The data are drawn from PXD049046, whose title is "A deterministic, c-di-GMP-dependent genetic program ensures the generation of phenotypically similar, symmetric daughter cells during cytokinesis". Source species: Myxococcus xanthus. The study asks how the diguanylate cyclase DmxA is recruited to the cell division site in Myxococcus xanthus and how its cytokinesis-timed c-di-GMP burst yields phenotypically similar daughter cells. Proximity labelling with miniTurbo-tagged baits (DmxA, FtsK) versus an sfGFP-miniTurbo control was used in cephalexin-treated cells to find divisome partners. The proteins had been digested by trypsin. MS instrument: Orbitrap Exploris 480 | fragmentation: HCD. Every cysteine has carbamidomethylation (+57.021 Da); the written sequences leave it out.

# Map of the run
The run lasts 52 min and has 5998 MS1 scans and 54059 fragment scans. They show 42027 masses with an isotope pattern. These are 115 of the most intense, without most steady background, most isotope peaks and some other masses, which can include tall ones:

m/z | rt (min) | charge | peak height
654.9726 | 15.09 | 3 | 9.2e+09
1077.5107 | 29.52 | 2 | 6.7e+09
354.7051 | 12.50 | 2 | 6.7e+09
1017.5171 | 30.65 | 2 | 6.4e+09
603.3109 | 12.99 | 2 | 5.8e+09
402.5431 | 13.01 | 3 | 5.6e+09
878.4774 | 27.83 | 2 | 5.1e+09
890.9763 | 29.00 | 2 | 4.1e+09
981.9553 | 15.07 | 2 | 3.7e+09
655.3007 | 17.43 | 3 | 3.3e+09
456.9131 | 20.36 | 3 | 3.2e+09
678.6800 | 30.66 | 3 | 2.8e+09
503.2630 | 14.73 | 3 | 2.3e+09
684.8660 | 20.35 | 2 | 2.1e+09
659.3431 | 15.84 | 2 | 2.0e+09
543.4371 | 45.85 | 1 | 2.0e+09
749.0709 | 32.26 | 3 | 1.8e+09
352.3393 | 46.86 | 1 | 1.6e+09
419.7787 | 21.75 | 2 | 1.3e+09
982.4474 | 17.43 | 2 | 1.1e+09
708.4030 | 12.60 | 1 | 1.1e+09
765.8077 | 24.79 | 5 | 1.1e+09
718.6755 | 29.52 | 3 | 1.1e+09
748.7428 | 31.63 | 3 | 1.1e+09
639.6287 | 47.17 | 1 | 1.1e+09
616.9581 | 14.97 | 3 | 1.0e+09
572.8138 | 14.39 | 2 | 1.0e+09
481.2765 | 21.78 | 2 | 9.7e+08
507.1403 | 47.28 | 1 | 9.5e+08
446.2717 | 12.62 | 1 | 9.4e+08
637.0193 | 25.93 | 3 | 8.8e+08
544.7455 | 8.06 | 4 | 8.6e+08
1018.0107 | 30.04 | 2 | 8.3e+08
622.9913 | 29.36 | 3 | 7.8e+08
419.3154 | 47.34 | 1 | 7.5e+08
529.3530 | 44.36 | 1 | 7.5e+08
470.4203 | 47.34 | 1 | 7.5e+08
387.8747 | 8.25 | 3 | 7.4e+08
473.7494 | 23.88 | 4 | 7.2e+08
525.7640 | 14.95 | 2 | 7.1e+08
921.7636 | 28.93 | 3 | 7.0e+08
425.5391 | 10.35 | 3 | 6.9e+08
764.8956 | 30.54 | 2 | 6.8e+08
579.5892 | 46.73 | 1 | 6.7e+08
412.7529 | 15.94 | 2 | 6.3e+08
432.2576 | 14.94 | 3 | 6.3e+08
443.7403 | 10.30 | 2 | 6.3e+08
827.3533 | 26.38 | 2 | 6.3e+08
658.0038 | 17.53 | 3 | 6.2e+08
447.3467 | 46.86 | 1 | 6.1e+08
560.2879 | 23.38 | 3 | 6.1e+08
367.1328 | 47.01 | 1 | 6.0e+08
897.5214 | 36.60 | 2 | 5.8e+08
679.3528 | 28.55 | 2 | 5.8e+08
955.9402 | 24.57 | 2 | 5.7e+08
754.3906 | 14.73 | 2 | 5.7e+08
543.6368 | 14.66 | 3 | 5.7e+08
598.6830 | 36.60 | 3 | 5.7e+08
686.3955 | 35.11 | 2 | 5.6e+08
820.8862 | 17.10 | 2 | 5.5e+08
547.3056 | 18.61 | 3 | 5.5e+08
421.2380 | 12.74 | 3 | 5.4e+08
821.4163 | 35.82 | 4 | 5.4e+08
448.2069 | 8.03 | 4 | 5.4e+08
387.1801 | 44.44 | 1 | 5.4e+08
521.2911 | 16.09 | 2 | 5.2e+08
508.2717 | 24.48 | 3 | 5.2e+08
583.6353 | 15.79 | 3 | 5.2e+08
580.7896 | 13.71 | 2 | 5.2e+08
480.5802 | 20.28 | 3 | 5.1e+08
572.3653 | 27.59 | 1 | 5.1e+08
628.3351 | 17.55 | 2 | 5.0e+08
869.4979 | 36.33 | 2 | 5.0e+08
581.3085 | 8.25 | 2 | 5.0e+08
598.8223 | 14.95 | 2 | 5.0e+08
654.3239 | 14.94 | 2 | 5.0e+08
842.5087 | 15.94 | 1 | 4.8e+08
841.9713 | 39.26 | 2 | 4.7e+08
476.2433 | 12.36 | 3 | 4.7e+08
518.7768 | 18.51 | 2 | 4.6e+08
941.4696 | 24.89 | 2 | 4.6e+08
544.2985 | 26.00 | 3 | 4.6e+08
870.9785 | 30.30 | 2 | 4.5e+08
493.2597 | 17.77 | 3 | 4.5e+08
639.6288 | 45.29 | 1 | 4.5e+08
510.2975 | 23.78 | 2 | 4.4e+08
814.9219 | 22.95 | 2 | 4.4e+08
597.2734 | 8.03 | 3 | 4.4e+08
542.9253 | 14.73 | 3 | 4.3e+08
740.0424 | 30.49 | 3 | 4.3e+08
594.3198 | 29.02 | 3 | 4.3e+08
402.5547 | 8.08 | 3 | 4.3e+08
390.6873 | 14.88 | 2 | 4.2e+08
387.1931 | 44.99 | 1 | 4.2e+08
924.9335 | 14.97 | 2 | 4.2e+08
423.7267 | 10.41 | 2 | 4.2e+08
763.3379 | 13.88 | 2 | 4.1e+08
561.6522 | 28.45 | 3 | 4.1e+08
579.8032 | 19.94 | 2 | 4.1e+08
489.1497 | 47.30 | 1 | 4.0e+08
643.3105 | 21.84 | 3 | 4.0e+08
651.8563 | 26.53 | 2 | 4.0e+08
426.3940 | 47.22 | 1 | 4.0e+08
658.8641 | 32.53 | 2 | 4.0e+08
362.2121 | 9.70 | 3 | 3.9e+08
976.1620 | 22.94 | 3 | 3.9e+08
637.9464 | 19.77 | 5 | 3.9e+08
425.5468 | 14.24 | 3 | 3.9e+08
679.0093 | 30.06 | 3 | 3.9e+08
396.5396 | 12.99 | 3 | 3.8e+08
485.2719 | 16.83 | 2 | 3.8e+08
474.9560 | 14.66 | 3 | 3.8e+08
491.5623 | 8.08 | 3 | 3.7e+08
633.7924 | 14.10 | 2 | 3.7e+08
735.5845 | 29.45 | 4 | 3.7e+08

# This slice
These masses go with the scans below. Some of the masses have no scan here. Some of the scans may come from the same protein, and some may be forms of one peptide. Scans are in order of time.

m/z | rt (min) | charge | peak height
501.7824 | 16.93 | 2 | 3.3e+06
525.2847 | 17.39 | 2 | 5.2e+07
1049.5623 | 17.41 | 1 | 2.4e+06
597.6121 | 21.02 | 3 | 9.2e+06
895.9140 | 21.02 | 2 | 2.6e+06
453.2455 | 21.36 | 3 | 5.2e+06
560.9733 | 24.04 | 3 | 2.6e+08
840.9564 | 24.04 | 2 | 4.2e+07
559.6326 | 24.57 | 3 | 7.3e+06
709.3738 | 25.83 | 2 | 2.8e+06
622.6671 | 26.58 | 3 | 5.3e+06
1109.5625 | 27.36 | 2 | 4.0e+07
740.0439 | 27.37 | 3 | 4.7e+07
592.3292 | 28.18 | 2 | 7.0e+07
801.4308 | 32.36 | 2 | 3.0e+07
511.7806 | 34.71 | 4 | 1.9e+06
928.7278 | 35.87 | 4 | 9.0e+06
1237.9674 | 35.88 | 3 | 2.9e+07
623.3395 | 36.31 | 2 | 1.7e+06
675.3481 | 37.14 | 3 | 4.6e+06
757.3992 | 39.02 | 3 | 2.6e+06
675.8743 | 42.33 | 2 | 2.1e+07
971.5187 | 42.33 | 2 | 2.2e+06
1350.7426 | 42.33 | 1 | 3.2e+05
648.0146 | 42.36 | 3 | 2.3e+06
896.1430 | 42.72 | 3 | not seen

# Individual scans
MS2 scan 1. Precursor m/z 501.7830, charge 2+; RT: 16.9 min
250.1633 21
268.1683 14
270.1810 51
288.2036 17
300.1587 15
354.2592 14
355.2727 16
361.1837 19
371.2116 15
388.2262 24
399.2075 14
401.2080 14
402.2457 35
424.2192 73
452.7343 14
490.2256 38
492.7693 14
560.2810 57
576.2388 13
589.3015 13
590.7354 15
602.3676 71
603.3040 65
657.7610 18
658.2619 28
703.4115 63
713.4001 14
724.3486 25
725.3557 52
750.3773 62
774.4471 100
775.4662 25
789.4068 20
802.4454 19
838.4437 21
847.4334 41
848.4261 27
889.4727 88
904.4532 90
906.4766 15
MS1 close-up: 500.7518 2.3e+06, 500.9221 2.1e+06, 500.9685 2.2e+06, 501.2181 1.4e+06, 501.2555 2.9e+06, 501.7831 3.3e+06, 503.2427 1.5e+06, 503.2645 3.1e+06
Candidate: LDATTVLNR 99%
From: ATP synthase subunit beta (atpD, Q1CX36)
Peak identities: y(7) (774.4471) | y(8) (889.4727) | y(5) (602.3676) | y(6) (703.4115) | y(3) (402.2457) | b(3) (300.1587) | b(4) (401.2080) | prec-H2O^2+ (492.7693)

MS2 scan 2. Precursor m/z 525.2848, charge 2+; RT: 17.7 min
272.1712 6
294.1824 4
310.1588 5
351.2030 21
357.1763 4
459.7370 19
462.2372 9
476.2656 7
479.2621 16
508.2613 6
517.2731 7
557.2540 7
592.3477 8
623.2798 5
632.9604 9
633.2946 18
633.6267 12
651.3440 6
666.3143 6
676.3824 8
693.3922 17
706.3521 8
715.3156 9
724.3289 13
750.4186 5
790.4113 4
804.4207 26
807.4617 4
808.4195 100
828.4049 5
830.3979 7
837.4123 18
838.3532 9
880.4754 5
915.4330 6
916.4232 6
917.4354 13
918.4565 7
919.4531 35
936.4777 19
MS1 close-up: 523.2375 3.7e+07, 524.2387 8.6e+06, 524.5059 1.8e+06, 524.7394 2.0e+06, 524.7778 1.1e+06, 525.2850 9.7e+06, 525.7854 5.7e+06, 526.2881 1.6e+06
Candidate: LQDTIQGFK 99%
From: ATP synthase subunit beta (atpD, Q1CX36)
Peak identities: y(7) (808.4195) | y(8)-NH3 (919.4531) | y(3) (351.2030) | y(8) (936.4777) | y(8)-H2O^2+ (459.7370) | y(6) (693.3922) | y(4) (479.2621) | y(4)-NH3 (462.2372) | y(5) (592.3477) | b(3) (357.1763) | y(2) (294.1824) | y(7)-H2O (790.4113)

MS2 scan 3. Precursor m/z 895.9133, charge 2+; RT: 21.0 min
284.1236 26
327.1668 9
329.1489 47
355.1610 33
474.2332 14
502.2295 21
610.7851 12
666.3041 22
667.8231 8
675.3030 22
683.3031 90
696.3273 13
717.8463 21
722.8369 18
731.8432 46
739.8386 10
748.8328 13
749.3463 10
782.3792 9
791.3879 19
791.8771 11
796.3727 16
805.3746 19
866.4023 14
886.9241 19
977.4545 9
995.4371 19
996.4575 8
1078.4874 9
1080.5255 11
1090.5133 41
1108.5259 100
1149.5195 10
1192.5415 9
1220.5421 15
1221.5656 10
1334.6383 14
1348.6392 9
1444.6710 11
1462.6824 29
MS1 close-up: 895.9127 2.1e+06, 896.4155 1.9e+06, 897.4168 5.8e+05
Candidate: EIAEGKHDDIPEGAFY 90%
From: ATP synthase subunit beta (atpD, Q1CX36)
Peak identities: b(10) (1108.5259) | y(6) (683.3031) | y(2) (329.1489) | b(14)^2+ (731.8432) | b(10)-H2O (1090.5133) | internal PEGA (355.1610) | b(14) (1462.6824) | internal PEG (284.1236) | y(12)-NH3^2+ (666.3041) | internal PEGAF (502.2295) | b(15)^2+ (805.3746) | b(9) (995.4371) | prec-H2O^2+ (886.9241) | b(14)-H2O^2+ (722.8369) | y(7) (796.3727) | b(12) (1334.6383) | b(13)^2+ (696.3273) | a(10) (1080.5255) | b(14)-H2O (1444.6710) | y(12) (1348.6392) | b(12)^2+ (667.8231)

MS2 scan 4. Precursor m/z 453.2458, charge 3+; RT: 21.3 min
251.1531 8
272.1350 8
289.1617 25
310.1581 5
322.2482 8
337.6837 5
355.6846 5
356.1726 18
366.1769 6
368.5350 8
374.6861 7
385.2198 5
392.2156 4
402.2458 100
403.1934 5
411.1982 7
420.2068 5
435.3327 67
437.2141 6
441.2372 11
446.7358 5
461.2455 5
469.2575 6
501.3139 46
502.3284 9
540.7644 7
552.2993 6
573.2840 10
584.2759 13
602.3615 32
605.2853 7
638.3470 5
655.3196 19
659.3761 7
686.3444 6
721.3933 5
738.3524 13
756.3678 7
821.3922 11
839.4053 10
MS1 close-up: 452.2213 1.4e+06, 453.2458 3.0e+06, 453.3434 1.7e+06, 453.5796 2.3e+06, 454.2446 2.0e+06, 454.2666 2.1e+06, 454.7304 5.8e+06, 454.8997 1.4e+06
Against scan 1, this peptide measures about 355.16 Da heavier. The peaks in common include that scan's y(3) and y(5). Shifted by that mass: scan 1's b(3) to 655.3196 (b(6) here), b(4) to 756.3678 (b(7) here).
Candidate: FAHLDATTVLNR 99%
From: ATP synthase subunit beta (atpD, Q1CX36)
Peak identities: y(3) (402.2458) | y(4) (501.3139) | y(5) (602.3615) | y(2) (289.1617) | b(6) (655.3196) | b(3) (356.1726) | b(7)-H2O (738.3524) | b(8)-H2O (839.4053) | y(2)-NH3 (272.1350) | b(7) (756.3678) | internal HLD (366.1769) | internal AHLD (437.2141) | b(4) (469.2575) | b(8)-H2O^2+ (420.2068) | y(3)-NH3 (385.2198)

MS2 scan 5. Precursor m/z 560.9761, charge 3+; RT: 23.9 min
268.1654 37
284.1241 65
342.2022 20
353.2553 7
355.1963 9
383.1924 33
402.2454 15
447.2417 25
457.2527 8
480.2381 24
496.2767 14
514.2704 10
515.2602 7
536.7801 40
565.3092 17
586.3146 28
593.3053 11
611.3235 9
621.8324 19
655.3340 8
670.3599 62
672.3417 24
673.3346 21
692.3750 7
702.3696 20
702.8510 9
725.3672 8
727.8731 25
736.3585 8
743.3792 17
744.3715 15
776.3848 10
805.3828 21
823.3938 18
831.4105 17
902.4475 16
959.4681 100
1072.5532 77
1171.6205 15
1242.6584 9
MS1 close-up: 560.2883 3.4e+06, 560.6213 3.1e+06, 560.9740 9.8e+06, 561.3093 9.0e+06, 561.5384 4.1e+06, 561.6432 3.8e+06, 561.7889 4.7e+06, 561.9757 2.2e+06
Candidate: ILDPAVIGAEHYGVAR 99%
From: ATP synthase subunit beta (atpD, Q1CX36)
Peak identities: y(9) (959.4681) | y(10) (1072.5532) | internal DPA (284.1241) | y(13)^2+ (670.3599) | y(10)^2+ (536.7801) | internal PAV (268.1654) | internal DPAV (383.1924) | y(11)^2+ (586.3146) | y(13)^3+ (447.2417) | y(14)^2+ (727.8731) | y(9)^2+ (480.2381) | y(6) (702.3696) | b(3) (342.2022) | y(12)^2+ (621.8324) | y(5) (565.3092) | y(7) (831.4105) | y(8) (902.4475) | y(11) (1171.6205) | y(4) (402.2454) | y(12) (1242.6584)
Probably co-isolated: EHGLDLASIAGTGPQGR, charge 3, m/z 560.29; its peaks: y(4) (457.2527) | y(5) (514.2704) | y(7) (672.3417) | b(7) (736.3585) | y(8) (743.3792) | b(8) (823.3938)

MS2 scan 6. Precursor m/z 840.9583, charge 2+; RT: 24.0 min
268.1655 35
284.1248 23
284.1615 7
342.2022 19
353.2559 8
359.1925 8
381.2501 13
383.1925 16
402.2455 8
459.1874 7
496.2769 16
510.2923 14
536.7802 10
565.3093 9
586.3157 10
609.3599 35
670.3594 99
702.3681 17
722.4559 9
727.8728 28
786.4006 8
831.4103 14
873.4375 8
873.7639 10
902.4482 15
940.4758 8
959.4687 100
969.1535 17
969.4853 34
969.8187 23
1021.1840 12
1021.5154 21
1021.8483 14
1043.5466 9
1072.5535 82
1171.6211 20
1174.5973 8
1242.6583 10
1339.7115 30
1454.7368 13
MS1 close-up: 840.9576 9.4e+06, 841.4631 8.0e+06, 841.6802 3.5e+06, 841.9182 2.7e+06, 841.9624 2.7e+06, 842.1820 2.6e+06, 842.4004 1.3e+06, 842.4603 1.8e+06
The same neutral mass as scan 5, in a different charge state and at about the same time. Recurring here: scan 5's y(9), y(10), y(10)^2+, y(11), y(11)^2+, y(12), y(13)^2+ and y(14)^2+.
Candidate: ILDPAVIGAEHYGVAR 99%
From: ATP synthase subunit beta (atpD, Q1CX36)
Peak identities: y(9) (959.4687) | y(13)^2+ (670.3594) | y(10) (1072.5535) | internal PAV (268.1655) | b(6) (609.3599) | y(13) (1339.7115) | y(14)^2+ (727.8728) | internal DPA (284.1248) | y(11) (1171.6211) | b(3) (342.2022) | y(6) (702.3681) | internal DPAV (383.1925) | y(8) (902.4482) | b(5) (510.2923) | y(7) (831.4103) | internal PAVI (381.2501) | y(14) (1454.7368) | y(11)^2+ (586.3157) | y(10)^2+ (536.7802) | y(12) (1242.6583) | y(5) (565.3093) | y(4) (402.2455)

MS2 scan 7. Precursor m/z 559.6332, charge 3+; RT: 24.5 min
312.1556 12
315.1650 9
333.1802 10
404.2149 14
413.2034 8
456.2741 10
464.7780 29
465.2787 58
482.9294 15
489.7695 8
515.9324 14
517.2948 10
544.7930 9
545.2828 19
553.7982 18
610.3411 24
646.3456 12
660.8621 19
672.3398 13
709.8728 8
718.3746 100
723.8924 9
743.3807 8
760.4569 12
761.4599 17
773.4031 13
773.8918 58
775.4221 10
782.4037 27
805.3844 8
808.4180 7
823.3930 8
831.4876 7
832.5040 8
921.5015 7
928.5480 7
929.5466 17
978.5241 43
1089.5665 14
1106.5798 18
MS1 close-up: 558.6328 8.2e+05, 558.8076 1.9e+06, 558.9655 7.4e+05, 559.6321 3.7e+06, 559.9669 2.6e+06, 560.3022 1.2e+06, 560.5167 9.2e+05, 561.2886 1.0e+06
Compared with scan 2, this peptide measures about 627.32 Da heavier. Moved by the same mass: that scan's y(2) to 921.5015 (y(8) here), y(3) to 978.5241 (y(9) here), y(4) to 1106.5798 (y(10) here).
Candidate: LQDTIQGFKEIAEGK 99%
From: ATP synthase subunit beta (atpD, Q1CX36)
Peak identities: y(13)^2+ (718.3746) | y(14)-NH3^2+ (773.8918) | y(9) (978.5241) | y(14)^2+ (782.4037) | y(11)^2+ (610.3411) | y(12)^2+ (660.8621) | y(10)-NH3^2+ (545.2828) | y(10) (1106.5798) | y(10)^2+ (553.7982) | y(4) (404.2149) | y(10)-NH3 (1089.5665) | y(14)-H2O^2+ (773.4031) | y(6) (646.3456) | y(3) (333.1802) | y(5) (517.2948) | y(10)-H2O^2+ (544.7930) | y(3)-H2O (315.1650) | y(9)^2+ (489.7695) | y(13)-NH3^2+ (709.8728) | y(8) (921.5015)

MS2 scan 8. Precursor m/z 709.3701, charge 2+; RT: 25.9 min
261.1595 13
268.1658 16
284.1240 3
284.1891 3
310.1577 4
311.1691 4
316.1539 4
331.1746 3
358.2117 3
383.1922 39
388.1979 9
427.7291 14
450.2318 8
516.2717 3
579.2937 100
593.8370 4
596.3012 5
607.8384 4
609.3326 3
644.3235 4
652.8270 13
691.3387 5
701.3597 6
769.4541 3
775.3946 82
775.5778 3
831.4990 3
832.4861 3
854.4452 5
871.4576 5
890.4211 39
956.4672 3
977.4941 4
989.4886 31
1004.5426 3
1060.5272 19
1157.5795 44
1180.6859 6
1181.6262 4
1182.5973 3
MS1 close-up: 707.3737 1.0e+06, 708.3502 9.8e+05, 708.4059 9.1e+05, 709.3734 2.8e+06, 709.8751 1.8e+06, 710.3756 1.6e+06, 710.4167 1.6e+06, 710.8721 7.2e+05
Candidate: IFPAVDPLDSTSR 99%
From: ATP synthase subunit beta (atpD, Q1CX36)
Peak identities: y(11)^2+ (579.2937) | y(7) (775.3946) | y(11) (1157.5795) | internal PAVD (383.1922) | y(8) (890.4211) | y(9) (989.4886) | y(10) (1060.5272) | internal PAV (268.1658) | b(2) (261.1595) | y(12)^2+ (652.8270) | y(7)^2+ (388.1979) | y(4) (450.2318) | b(3) (358.2117)

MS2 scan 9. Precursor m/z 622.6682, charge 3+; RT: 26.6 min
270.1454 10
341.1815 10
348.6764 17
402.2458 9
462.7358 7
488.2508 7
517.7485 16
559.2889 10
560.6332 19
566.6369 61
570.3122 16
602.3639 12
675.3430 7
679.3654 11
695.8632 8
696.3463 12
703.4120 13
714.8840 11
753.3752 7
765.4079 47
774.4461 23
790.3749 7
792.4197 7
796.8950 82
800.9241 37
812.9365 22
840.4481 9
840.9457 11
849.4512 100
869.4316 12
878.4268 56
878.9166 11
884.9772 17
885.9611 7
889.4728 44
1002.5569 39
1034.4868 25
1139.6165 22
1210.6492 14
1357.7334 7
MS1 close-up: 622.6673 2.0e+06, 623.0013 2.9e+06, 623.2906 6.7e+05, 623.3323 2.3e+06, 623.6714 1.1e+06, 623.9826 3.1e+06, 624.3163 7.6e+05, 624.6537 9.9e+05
Compared with scan 1, the neutral mass is about 863.43 Da heavier. Shared peaks include scan 1's y(3), y(5), y(6), y(7) and y(8).
Candidate: PAPATAFAHLDATTVLNR 99%
From: ATP synthase subunit beta (atpD, Q1CX36)
Peak identities: y(16)^2+ (849.4512) | y(16)^3+ (566.6369) | y(14)^2+ (765.4079) | y(8) (889.4728) | y(9) (1002.5569) | y(15)^2+ (800.9241) | y(7) (774.4461) | y(10) (1139.6165) | y(17)^2+ (884.9772) | y(10)^2+ (570.3122) | y(11) (1210.6492) | y(6) (703.4120) | y(5) (602.3639) | y(16)-NH3^2+ (840.9457) | y(12)^2+ (679.3654) | y(13)^2+ (714.8840) | internal PATAFA (559.2889) | internal APAT (341.1815) | internal PAT (270.1454) | y(3) (402.2458) | y(16)-H2O^2+ (840.4481) | internal PATAF (488.2508) | y(12) (1357.7334) | y(15)-NH3^2+ (792.4197)

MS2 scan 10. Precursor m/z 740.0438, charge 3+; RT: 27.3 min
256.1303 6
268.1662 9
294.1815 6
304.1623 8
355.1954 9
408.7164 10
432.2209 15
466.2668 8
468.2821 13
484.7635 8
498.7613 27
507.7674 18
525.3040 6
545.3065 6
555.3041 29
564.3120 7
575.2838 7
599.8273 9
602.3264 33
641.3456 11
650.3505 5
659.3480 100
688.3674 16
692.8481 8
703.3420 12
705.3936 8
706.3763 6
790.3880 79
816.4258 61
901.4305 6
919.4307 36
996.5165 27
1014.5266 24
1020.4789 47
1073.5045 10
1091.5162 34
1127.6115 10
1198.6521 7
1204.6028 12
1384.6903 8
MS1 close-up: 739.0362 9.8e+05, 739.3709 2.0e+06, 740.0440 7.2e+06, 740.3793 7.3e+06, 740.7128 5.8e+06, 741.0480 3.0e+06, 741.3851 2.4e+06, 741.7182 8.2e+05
Candidate: IPSAVGYQPTLATEMGGLQER 98%
From: ATP synthase subunit beta (atpD, Q1CX36)
Peak identities: y(6) (659.3480) | y(7) (790.3880) | b(8) (816.4258) | y(9) (1020.4789) | y(8) (919.4307) | y(10) (1091.5162) | y(5) (602.3264) | b(10)-H2O (996.5165) | b(10) (1014.5266) | b(7) (688.3674) | y(3) (432.2209) | b(5) (468.2821) | y(11) (1204.6028) | b(11) (1127.6115) | y(10)-H2O (1073.5045) | internal PSAV (355.1954) | y(2) (304.1623) | y(13)-H2O (1384.6903) | y(13)-H2O^2+ (692.8481) | b(12) (1198.6521) | internal PSAVGY (575.2838) | b(6) (525.3040) | y(4) (545.3065) | internal PSA (256.1303)

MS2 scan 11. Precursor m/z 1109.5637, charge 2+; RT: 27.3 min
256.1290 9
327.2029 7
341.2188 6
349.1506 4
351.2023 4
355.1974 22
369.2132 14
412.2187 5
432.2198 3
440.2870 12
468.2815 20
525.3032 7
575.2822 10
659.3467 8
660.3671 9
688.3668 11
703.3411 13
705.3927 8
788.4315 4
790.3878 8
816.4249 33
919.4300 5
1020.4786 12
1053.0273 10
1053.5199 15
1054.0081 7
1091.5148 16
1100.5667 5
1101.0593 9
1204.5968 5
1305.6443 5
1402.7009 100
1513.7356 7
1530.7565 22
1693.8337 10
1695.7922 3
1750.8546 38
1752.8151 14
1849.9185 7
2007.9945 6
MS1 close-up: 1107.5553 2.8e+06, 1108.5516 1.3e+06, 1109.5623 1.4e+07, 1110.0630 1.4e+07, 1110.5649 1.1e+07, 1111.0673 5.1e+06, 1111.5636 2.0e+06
The same neutral mass as scan 10, in a different charge state and at about the same time. Recurring here: that scan's b(8), y(3), y(6), y(7), y(8), y(9), y(10) and y(11).
Candidate: IPSAVGYQPTLATEMGGLQER 99%
From: ATP synthase subunit beta (atpD, Q1CX36)
Peak identities: y(13) (1402.7009) | y(16) (1750.8546) | b(8) (816.4249) | y(14) (1530.7565) | internal PSAV (355.1974) | b(5) (468.2815) | y(10) (1091.5148) | y(20)^2+ isotope (1053.5199) | b(4) (369.2132) | a(5) (440.2870) | y(9) (1020.4786) | b(7) (688.3668) | y(15) (1693.8337) | internal PSAVGY (575.2822) | y(20)^2+ (1053.0273) | internal PSA (256.1290) | a(7) (660.3671) | prec-H2O^2+ isotope (1101.0593) | y(6) (659.3467) | y(7) (790.3878) | b(6) (525.3032) | y(14)-NH3 (1513.7356) | y(17) (1849.9185) | a(4) (341.2188) | y(19) (2007.9945) | y(8) (919.4300) | y(11) (1204.5968) | internal PSAVG (412.2187) | prec-H2O^2+ (1100.5667) | y(12) (1305.6443) | b(4)-H2O (351.2023) | a(8) (788.4315) | internal GYQ (349.1506) | y(3) (432.2198)

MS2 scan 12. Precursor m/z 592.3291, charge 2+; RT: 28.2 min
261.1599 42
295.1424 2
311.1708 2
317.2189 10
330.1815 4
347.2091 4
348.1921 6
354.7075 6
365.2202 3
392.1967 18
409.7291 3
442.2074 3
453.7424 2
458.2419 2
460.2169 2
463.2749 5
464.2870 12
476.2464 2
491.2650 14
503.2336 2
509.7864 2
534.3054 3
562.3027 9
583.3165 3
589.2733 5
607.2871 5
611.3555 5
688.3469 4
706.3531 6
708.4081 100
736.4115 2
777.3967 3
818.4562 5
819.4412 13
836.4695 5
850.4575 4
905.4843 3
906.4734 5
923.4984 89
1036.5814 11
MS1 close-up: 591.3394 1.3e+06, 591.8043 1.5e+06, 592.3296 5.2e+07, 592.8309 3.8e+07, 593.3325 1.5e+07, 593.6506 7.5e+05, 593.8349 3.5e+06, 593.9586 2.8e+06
Candidate: FLSQPFFVAK 99%
From: ATP synthase subunit beta (atpD, Q1CX36)
Peak identities: y(6) (708.4081) | y(8) (923.4984) | b(2) (261.1599) | internal PFF (392.1967) | internal PFFV (491.2650) | y(7)-NH3 (819.4412) | y(4) (464.2870) | y(9) (1036.5814) | y(3) (317.2189) | internal PFFVA (562.3027) | b(3) (348.1921) | y(6)^2+ (354.7075) | y(7) (836.4695) | y(8)-NH3 (906.4734) | y(5) (611.3555) | b(3)-H2O (330.1815) | y(8)-H2O (905.4843) | y(9)-H2O^2+ (509.7864) | internal SQPF (460.2169) | b(4)-H2O (458.2419) | internal FF (295.1424) | y(8)-NH3^2+ (453.7424) | b(4) (476.2464)

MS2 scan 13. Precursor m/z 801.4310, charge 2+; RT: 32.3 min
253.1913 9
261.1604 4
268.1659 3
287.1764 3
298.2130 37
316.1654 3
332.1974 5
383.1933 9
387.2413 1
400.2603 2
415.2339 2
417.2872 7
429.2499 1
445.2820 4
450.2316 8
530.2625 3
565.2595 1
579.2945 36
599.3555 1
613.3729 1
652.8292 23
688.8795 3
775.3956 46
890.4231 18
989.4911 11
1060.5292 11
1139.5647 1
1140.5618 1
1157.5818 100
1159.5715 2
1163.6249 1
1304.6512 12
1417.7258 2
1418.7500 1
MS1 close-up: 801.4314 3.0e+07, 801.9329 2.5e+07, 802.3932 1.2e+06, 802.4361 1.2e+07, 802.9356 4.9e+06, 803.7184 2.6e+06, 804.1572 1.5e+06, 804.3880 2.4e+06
Compared with scan 8, the neutral mass is about 184.12 Da heavier. The peaks in common include scan 8's y(4), y(7), y(8), y(9), y(10), y(11), y(11)^2+ and y(12)^2+. Shifted by that mass: scan 8's b(2) to 445.2820 (b(4) here).
Candidate: LAIFPAVDPLDSTSR 99%
From: ATP synthase subunit beta (atpD, Q1CX36)
Peak identities: y(11) (1157.5818) | y(7) (775.3956) | b(3) (298.2130) | y(11)^2+ (579.2945) | y(12)^2+ (652.8292) | y(8) (890.4231) | y(12) (1304.6512) | y(9) (989.4911) | y(10) (1060.5292) | internal PAVD (383.1933) | y(4) (450.2316) | a(4) (417.2872) | internal AIF (332.1974) | b(4) (445.2820) | internal IF (261.1604) | internal PAV (268.1659) | internal FPA (316.1654) | internal FPAV (415.2339) | y(13) (1417.7258) | y(5) (565.2595) | y(11)-NH3 (1140.5618) | y(11)-H2O (1139.5647) | b(6) (613.3729) | internal AIFP (429.2499)

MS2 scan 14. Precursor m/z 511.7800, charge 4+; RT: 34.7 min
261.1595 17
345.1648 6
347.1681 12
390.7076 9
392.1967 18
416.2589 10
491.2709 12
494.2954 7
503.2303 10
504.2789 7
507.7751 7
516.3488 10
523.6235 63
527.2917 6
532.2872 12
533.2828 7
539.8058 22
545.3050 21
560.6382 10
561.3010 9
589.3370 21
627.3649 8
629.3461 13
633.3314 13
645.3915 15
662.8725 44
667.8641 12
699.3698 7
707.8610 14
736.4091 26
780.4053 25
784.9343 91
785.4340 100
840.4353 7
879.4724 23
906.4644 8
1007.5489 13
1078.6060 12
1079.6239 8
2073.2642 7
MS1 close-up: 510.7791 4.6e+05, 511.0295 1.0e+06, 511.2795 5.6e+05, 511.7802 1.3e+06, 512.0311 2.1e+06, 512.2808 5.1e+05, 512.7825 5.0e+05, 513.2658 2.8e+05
Candidate: FLSQPFFVAKVFTGKDGR 99%
From: ATP synthase subunit beta (atpD, Q1CX36)
Peak identities: b(14)^2+ (785.4340) | y(14)^2+ (784.9343) | y(14)^3+ (523.6235) | y(12)^2+ (662.8725) | y(13)^2+ (736.4091) | y(7) (780.4053) | y(8) (879.4724) | y(10)^2+ (539.8058) | y(11)^2+ (589.3370) | internal PFF (392.1967) | b(2) (261.1595) | y(9) (1007.5489) | y(6) (633.3314) | y(13)^3+ (491.2709) | y(3) (347.1681) | y(5) (532.2872) | y(10) (1078.6060) | y(7)^2+ (390.7076) | y(15)-NH3^2+ (840.4353) | y(9)^2+ (504.2789)

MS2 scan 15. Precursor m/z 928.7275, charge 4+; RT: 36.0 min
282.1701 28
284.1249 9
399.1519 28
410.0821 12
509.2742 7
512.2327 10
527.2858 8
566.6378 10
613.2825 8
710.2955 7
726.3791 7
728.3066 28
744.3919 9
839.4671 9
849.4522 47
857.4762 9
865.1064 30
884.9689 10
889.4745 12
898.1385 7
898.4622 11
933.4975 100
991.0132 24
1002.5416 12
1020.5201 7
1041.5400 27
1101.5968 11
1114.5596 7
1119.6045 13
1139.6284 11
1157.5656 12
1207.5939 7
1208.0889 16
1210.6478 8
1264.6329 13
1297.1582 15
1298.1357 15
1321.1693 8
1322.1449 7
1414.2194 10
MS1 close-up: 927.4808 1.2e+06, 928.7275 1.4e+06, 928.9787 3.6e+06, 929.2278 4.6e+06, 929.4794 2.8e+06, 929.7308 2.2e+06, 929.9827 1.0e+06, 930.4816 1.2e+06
Against scan 9, this peptide measures about 1845.90 Da heavier. The peaks in common include scan 9's y(8), y(9), y(10), y(11), y(16)^2+, y(16)^3+ and y(17)^2+.
Candidate: GSITSVQAIYVPADDLTDPAPATAFAHLDATTVLNR 90%
From: ATP synthase subunit beta (atpD, Q1CX36)
Peak identities: y(18)^2+ (933.4975) | y(16)^2+ (849.4522) | y(25)^3+ (865.1064) | internal PADD (399.1519) | y(20)^2+ (1041.5400) | y(19)^2+ (991.0132) | y(25)^2+ (1297.1582) | b(11) (1119.6045) | y(9) (1002.5416) | y(8) (889.4745) | b(11)-H2O (1101.5968) | y(10) (1139.6284) | y(17)^2+ (884.9689) | y(16)^3+ (566.6378) | internal PADDL (512.2327) | b(8) (744.3919) | internal PAD (284.1249) | b(9) (857.4762) | b(9)-H2O (839.4671) | internal PADDLT (613.2825) | b(6)-H2O (527.2858) | y(11) (1210.6478) | internal PAPATA (509.2742) | b(10) (1020.5201) | b(8)-H2O (726.3791) | y(26)^3+ (898.1385)

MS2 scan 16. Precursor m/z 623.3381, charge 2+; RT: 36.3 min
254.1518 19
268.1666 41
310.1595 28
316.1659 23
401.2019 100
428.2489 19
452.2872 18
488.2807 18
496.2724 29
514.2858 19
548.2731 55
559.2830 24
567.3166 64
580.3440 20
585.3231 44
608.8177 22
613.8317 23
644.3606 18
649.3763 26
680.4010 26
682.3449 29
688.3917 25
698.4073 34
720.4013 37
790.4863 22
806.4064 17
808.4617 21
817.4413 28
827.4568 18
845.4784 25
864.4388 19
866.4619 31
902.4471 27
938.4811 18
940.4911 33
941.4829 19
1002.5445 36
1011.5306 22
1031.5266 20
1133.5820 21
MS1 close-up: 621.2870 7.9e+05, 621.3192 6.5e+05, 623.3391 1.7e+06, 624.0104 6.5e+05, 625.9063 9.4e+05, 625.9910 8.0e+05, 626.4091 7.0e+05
Candidate: SIAELAIFPAVD 85% or something unlisted 15%
From: ATP synthase subunit beta (atpD, Q1CX36)
Peak identities: b(4) (401.2019) | b(6)-H2O (567.3166) | y(5) (548.2731) | b(6) (585.3231) | internal PAV (268.1666) | b(7) (698.4073) | b(5)-H2O (496.2724) | b(7)-H2O (680.4010) | b(8) (845.4784) | internal FPA (316.1659) | b(5) (514.2858) | b(3)-H2O (254.1518) | b(8)-H2O (827.4568)

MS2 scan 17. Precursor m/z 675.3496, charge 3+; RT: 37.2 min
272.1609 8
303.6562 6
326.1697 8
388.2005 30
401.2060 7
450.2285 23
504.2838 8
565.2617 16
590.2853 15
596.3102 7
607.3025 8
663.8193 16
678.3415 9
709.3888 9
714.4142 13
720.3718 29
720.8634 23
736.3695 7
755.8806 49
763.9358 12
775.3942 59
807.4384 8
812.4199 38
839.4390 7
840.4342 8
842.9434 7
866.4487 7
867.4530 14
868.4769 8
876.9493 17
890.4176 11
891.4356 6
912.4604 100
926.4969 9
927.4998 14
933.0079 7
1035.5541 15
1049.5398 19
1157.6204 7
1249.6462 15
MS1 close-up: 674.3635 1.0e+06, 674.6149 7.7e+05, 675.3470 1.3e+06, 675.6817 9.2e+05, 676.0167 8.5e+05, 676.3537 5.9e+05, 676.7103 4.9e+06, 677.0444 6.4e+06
Candidate: not identified

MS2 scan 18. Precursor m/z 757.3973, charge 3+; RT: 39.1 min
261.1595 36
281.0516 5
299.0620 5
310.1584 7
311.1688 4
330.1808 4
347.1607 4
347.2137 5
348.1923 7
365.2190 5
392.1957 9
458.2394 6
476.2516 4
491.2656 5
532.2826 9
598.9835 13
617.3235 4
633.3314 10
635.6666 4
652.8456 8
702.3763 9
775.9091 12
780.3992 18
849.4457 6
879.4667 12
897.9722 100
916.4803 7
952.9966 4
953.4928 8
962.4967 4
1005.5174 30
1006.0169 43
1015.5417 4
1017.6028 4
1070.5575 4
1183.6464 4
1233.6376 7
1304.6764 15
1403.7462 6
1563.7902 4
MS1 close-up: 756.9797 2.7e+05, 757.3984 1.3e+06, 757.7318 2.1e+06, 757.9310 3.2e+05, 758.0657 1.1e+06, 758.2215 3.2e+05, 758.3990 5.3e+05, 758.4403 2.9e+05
Compared with scan 14, this peptide measures about 226.08 Da heavier. Shared peaks include scan 14's b(2), y(5), y(6), y(7) and y(8). Shifted by that mass, divided by the ion's charge: scan 14's y(9) to 1233.6376, y(9)^2+ to 617.3235, y(10) to 1304.6764, y(10)^2+ to 652.8456, y(11)^2+ to 702.3763.
Candidate: FLSQPFFVAK(bio)VFTGKDGR 90%
From: ATP synthase subunit beta (atpD, Q1CX36)
Peak identities: y(14)^2+ (897.9722) | y(16)^2+ isotope (1006.0169) | b(2) (261.1595) | y(16)^2+ (1005.5174) | y(7) (780.3992) | y(10) (1304.6764) | y(8) (879.4667) | y(12)^2+ (775.9091) | y(6) (633.3314) | internal PFF (392.1957) | y(5) (532.2826) | y(11)^2+ (702.3763) | y(10)^2+ (652.8456) | y(15)-H2O^2+ isotope (953.4928) | b(3) (348.1923) | y(9) (1233.6376) | internal PFFVAK(bio) (916.4803) | y(13)^2+ (849.4457) | b(4)-H2O (458.2394) | y(11) (1403.7462) | internal PFFV (491.2656) | b(3)-H2O (330.1808) | b(4) (476.2516) | y(9)^2+ (617.3235) | y(15)-H2O^2+ (952.9966)

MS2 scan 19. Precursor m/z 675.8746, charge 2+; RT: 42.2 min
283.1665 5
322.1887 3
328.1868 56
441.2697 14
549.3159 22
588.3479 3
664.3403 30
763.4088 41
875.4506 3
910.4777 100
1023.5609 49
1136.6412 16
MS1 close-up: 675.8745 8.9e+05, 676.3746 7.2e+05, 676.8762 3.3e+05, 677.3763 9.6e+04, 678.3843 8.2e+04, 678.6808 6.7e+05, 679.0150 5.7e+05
Candidate: DVLLFVDNIFR 99%
From: ATP synthase subunit beta (atpD, Q1CX36)
Peak identities: y(7) (910.4777) | b(3) (328.1868) | y(8) (1023.5609) | y(6) (763.4088) | y(5) (664.3403) | y(4) (549.3159) | y(9) (1136.6412) | b(4) (441.2697) | y(2) (322.1887)

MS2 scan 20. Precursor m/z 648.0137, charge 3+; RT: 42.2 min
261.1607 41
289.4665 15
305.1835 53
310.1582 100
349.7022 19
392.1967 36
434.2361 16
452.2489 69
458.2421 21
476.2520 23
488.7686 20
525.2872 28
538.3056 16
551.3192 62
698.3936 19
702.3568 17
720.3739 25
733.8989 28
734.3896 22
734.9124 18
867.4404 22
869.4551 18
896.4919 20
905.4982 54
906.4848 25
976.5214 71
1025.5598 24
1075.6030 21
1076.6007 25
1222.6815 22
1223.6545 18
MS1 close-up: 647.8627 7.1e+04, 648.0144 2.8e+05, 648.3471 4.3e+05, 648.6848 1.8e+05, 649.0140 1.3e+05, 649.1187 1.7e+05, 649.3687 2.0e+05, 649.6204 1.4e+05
Relative to scan 18, the neutral mass is about 328.15 Da lighter. The peaks in common include scan 18's b(2) and b(4). Shifted by that mass: scan 18's y(6) to 305.1835 (y(3) here), y(7) to 452.2489 (y(4) here), y(8) to 551.3192 (y(5) here), y(9) to 905.4982 (y(6) here), y(10) to 976.5214 (y(7) here).
Candidate: FLSQPFFVAK(bio)VFTGK 90%
From: ATP synthase subunit beta (atpD, Q1CX36)
Peak identities: y(7) (976.5214) | y(4) (452.2489) | y(5) (551.3192) | y(6) (905.4982) | y(3) (305.1835) | b(2) (261.1607) | internal PFF (392.1967) | internal VAK(bio) (525.2872) | y(11)^2+ (733.8989) | y(8) isotope (1076.6007) | b(6) (720.3739) | b(4) (476.2520) | b(7) (867.4404) | y(9) (1222.6815) | y(8) (1075.6030) | b(4)-H2O (458.2421) | y(7)^2+ (488.7686) | b(6)-H2O (702.3568) | y(4)-H2O (434.2361) | y(8)^2+ (538.3056)

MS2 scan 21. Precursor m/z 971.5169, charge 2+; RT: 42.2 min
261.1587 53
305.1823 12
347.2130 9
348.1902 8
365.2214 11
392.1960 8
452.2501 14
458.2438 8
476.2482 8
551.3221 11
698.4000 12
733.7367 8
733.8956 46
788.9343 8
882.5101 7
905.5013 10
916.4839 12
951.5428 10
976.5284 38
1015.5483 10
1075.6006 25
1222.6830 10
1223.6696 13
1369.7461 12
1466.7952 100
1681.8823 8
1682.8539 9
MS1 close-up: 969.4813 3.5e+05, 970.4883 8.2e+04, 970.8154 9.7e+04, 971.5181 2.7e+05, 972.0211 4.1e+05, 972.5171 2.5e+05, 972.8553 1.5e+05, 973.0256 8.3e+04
The same neutral mass as scan 20, in a different charge state and at about the same time. Shared peaks include that scan's y(3), y(4), y(5), y(6), y(7), y(8), y(9) and y(11)^2+.
Candidate: FLSQPFFVAK(bio)VFTGK 90%
From: ATP synthase subunit beta (atpD, Q1CX36)
Peak identities: y(11) (1466.7952) | b(2) (261.1587) | y(11)^2+ (733.8956) | y(7) (976.5284) | y(8) (1075.6006) | y(4) (452.2501) | y(10) (1369.7461) | y(3) (305.1823) | y(5) (551.3221) | y(9) (1222.6830) | y(6) (905.5013) | y(12)-H2O^2+ (788.9343) | b(4)-H2O (458.2438) | internal PFF (392.1960) | y(13) (1681.8823) | b(3) (348.1902) | b(4) (476.2482)

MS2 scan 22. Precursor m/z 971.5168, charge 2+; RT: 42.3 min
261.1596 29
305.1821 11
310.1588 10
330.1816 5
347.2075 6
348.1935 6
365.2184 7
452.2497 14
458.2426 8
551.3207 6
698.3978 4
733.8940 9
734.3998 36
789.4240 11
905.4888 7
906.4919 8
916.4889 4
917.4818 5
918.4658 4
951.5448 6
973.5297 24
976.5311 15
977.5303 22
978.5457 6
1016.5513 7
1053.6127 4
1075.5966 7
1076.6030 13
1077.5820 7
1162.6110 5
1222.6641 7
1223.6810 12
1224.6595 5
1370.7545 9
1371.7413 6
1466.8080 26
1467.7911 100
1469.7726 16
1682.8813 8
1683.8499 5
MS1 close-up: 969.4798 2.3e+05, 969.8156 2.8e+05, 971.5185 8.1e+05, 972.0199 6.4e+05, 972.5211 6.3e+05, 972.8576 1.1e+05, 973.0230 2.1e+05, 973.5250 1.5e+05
Same precursor as scan 21 and at about the same time. Shared peaks include scan 21's y(4), y(5), y(6), y(7), y(8), y(9), y(11) and y(11)^2+.
Candidate: FLSQPFFVAK(bio)VFTGK 90%
From: ATP synthase subunit beta (atpD, Q1CX36)
Peak identities: b(2) (261.1596) | y(11) (1466.8080) | y(7) (976.5311) | y(4) (452.2497) | y(3) (305.1821) | y(12)-NH3^2+ (789.4240) | y(11)^2+ (733.8940) | b(4)-H2O (458.2426) | y(8) (1075.5966) | y(9) (1222.6641) | y(6) (905.4888) | y(5) (551.3207) | b(3) (348.1935) | b(3)-H2O (330.1816)

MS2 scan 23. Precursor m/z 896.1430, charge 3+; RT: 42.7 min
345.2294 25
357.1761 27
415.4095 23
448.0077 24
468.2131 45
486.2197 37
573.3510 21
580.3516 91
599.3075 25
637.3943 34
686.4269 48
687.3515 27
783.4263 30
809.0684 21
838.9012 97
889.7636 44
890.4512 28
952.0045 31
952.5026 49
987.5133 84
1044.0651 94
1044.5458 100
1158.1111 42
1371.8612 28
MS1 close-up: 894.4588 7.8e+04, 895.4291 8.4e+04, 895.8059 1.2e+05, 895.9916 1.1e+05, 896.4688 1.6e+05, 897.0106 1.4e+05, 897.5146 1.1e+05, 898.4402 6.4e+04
Candidate: ELQDIIAILGMDELSEDDKLVVAR as its M+1 isotope 90%
From: ATP synthase subunit beta (atpD, Q1CX36)
Peak identities: y(15)^2+ (838.9012) | y(19)^2+ (1044.0651) | y(18)^2+ (987.5133) | y(17)^2+ isotope (952.5026) | b(4)-H2O (468.2131) | y(21)^2+ (1158.1111) | b(4) (486.2197) | y(17)^2+ (952.0045) | b(7) (783.4263) | internal LQD (357.1761) | b(5) (599.3075) | y(3) (345.2294)

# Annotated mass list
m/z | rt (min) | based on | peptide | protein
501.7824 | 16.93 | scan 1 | LDATTVLNR | atpD
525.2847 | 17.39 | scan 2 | LQDTIQGFK | atpD
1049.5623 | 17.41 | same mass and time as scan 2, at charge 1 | LQDTIQGFK | atpD
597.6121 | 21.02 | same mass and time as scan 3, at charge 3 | EIAEGKHDDIPEGAFY | atpD
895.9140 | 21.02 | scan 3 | EIAEGKHDDIPEGAFY | atpD
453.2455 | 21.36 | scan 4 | FAHLDATTVLNR | atpD
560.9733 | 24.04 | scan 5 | ILDPAVIGAEHYGVAR | atpD
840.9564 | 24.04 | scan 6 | ILDPAVIGAEHYGVAR | atpD
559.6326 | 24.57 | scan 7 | LQDTIQGFKEIAEGK | atpD
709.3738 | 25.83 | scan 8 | IFPAVDPLDSTSR | atpD
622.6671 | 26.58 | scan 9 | PAPATAFAHLDATTVLNR | atpD
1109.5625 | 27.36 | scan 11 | IPSAVGYQPTLATEMGGLQER | atpD
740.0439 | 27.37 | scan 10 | IPSAVGYQPTLATEMGGLQER | atpD
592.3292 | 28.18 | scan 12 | FLSQPFFVAK | atpD
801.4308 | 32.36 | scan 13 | LAIFPAVDPLDSTSR | atpD
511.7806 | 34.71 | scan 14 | FLSQPFFVAKVFTGKDGR | atpD
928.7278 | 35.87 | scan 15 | GSITSVQAIYVPADDLTDPAPATAFAHLDATTVLNR | atpD
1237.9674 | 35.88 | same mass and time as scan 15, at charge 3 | GSITSVQAIYVPADDLTDPAPATAFAHLDATTVLNR | atpD
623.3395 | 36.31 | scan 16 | SIAELAIFPAVD | atpD
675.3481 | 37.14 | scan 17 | unknown | -
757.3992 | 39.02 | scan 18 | FLSQPFFVAK(bio)VFTGKDGR | atpD
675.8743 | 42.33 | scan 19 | DVLLFVDNIFR | atpD
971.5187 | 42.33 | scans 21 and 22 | FLSQPFFVAK(bio)VFTGK | atpD
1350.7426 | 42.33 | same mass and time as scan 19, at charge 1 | DVLLFVDNIFR | atpD
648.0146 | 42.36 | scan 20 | FLSQPFFVAK(bio)VFTGK | atpD
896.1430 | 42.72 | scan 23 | ELQDIIAILGMDELSEDDKLVVAR as its M+1 isotope | atpD

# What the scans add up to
- Scans 1, 2, 3, 4, 5, 6, 7, 8, 9, 10, 11, 12, 13, 14, 15, 16, 18, 19, 20, 21, 22 and 23: 17 peptides of ATP synthase subunit beta (atpD, Q1CX36). These scans cover residues 255-265, 280-300, 307-377, 388-411, 418-435 and 439-463 of its 481 residues.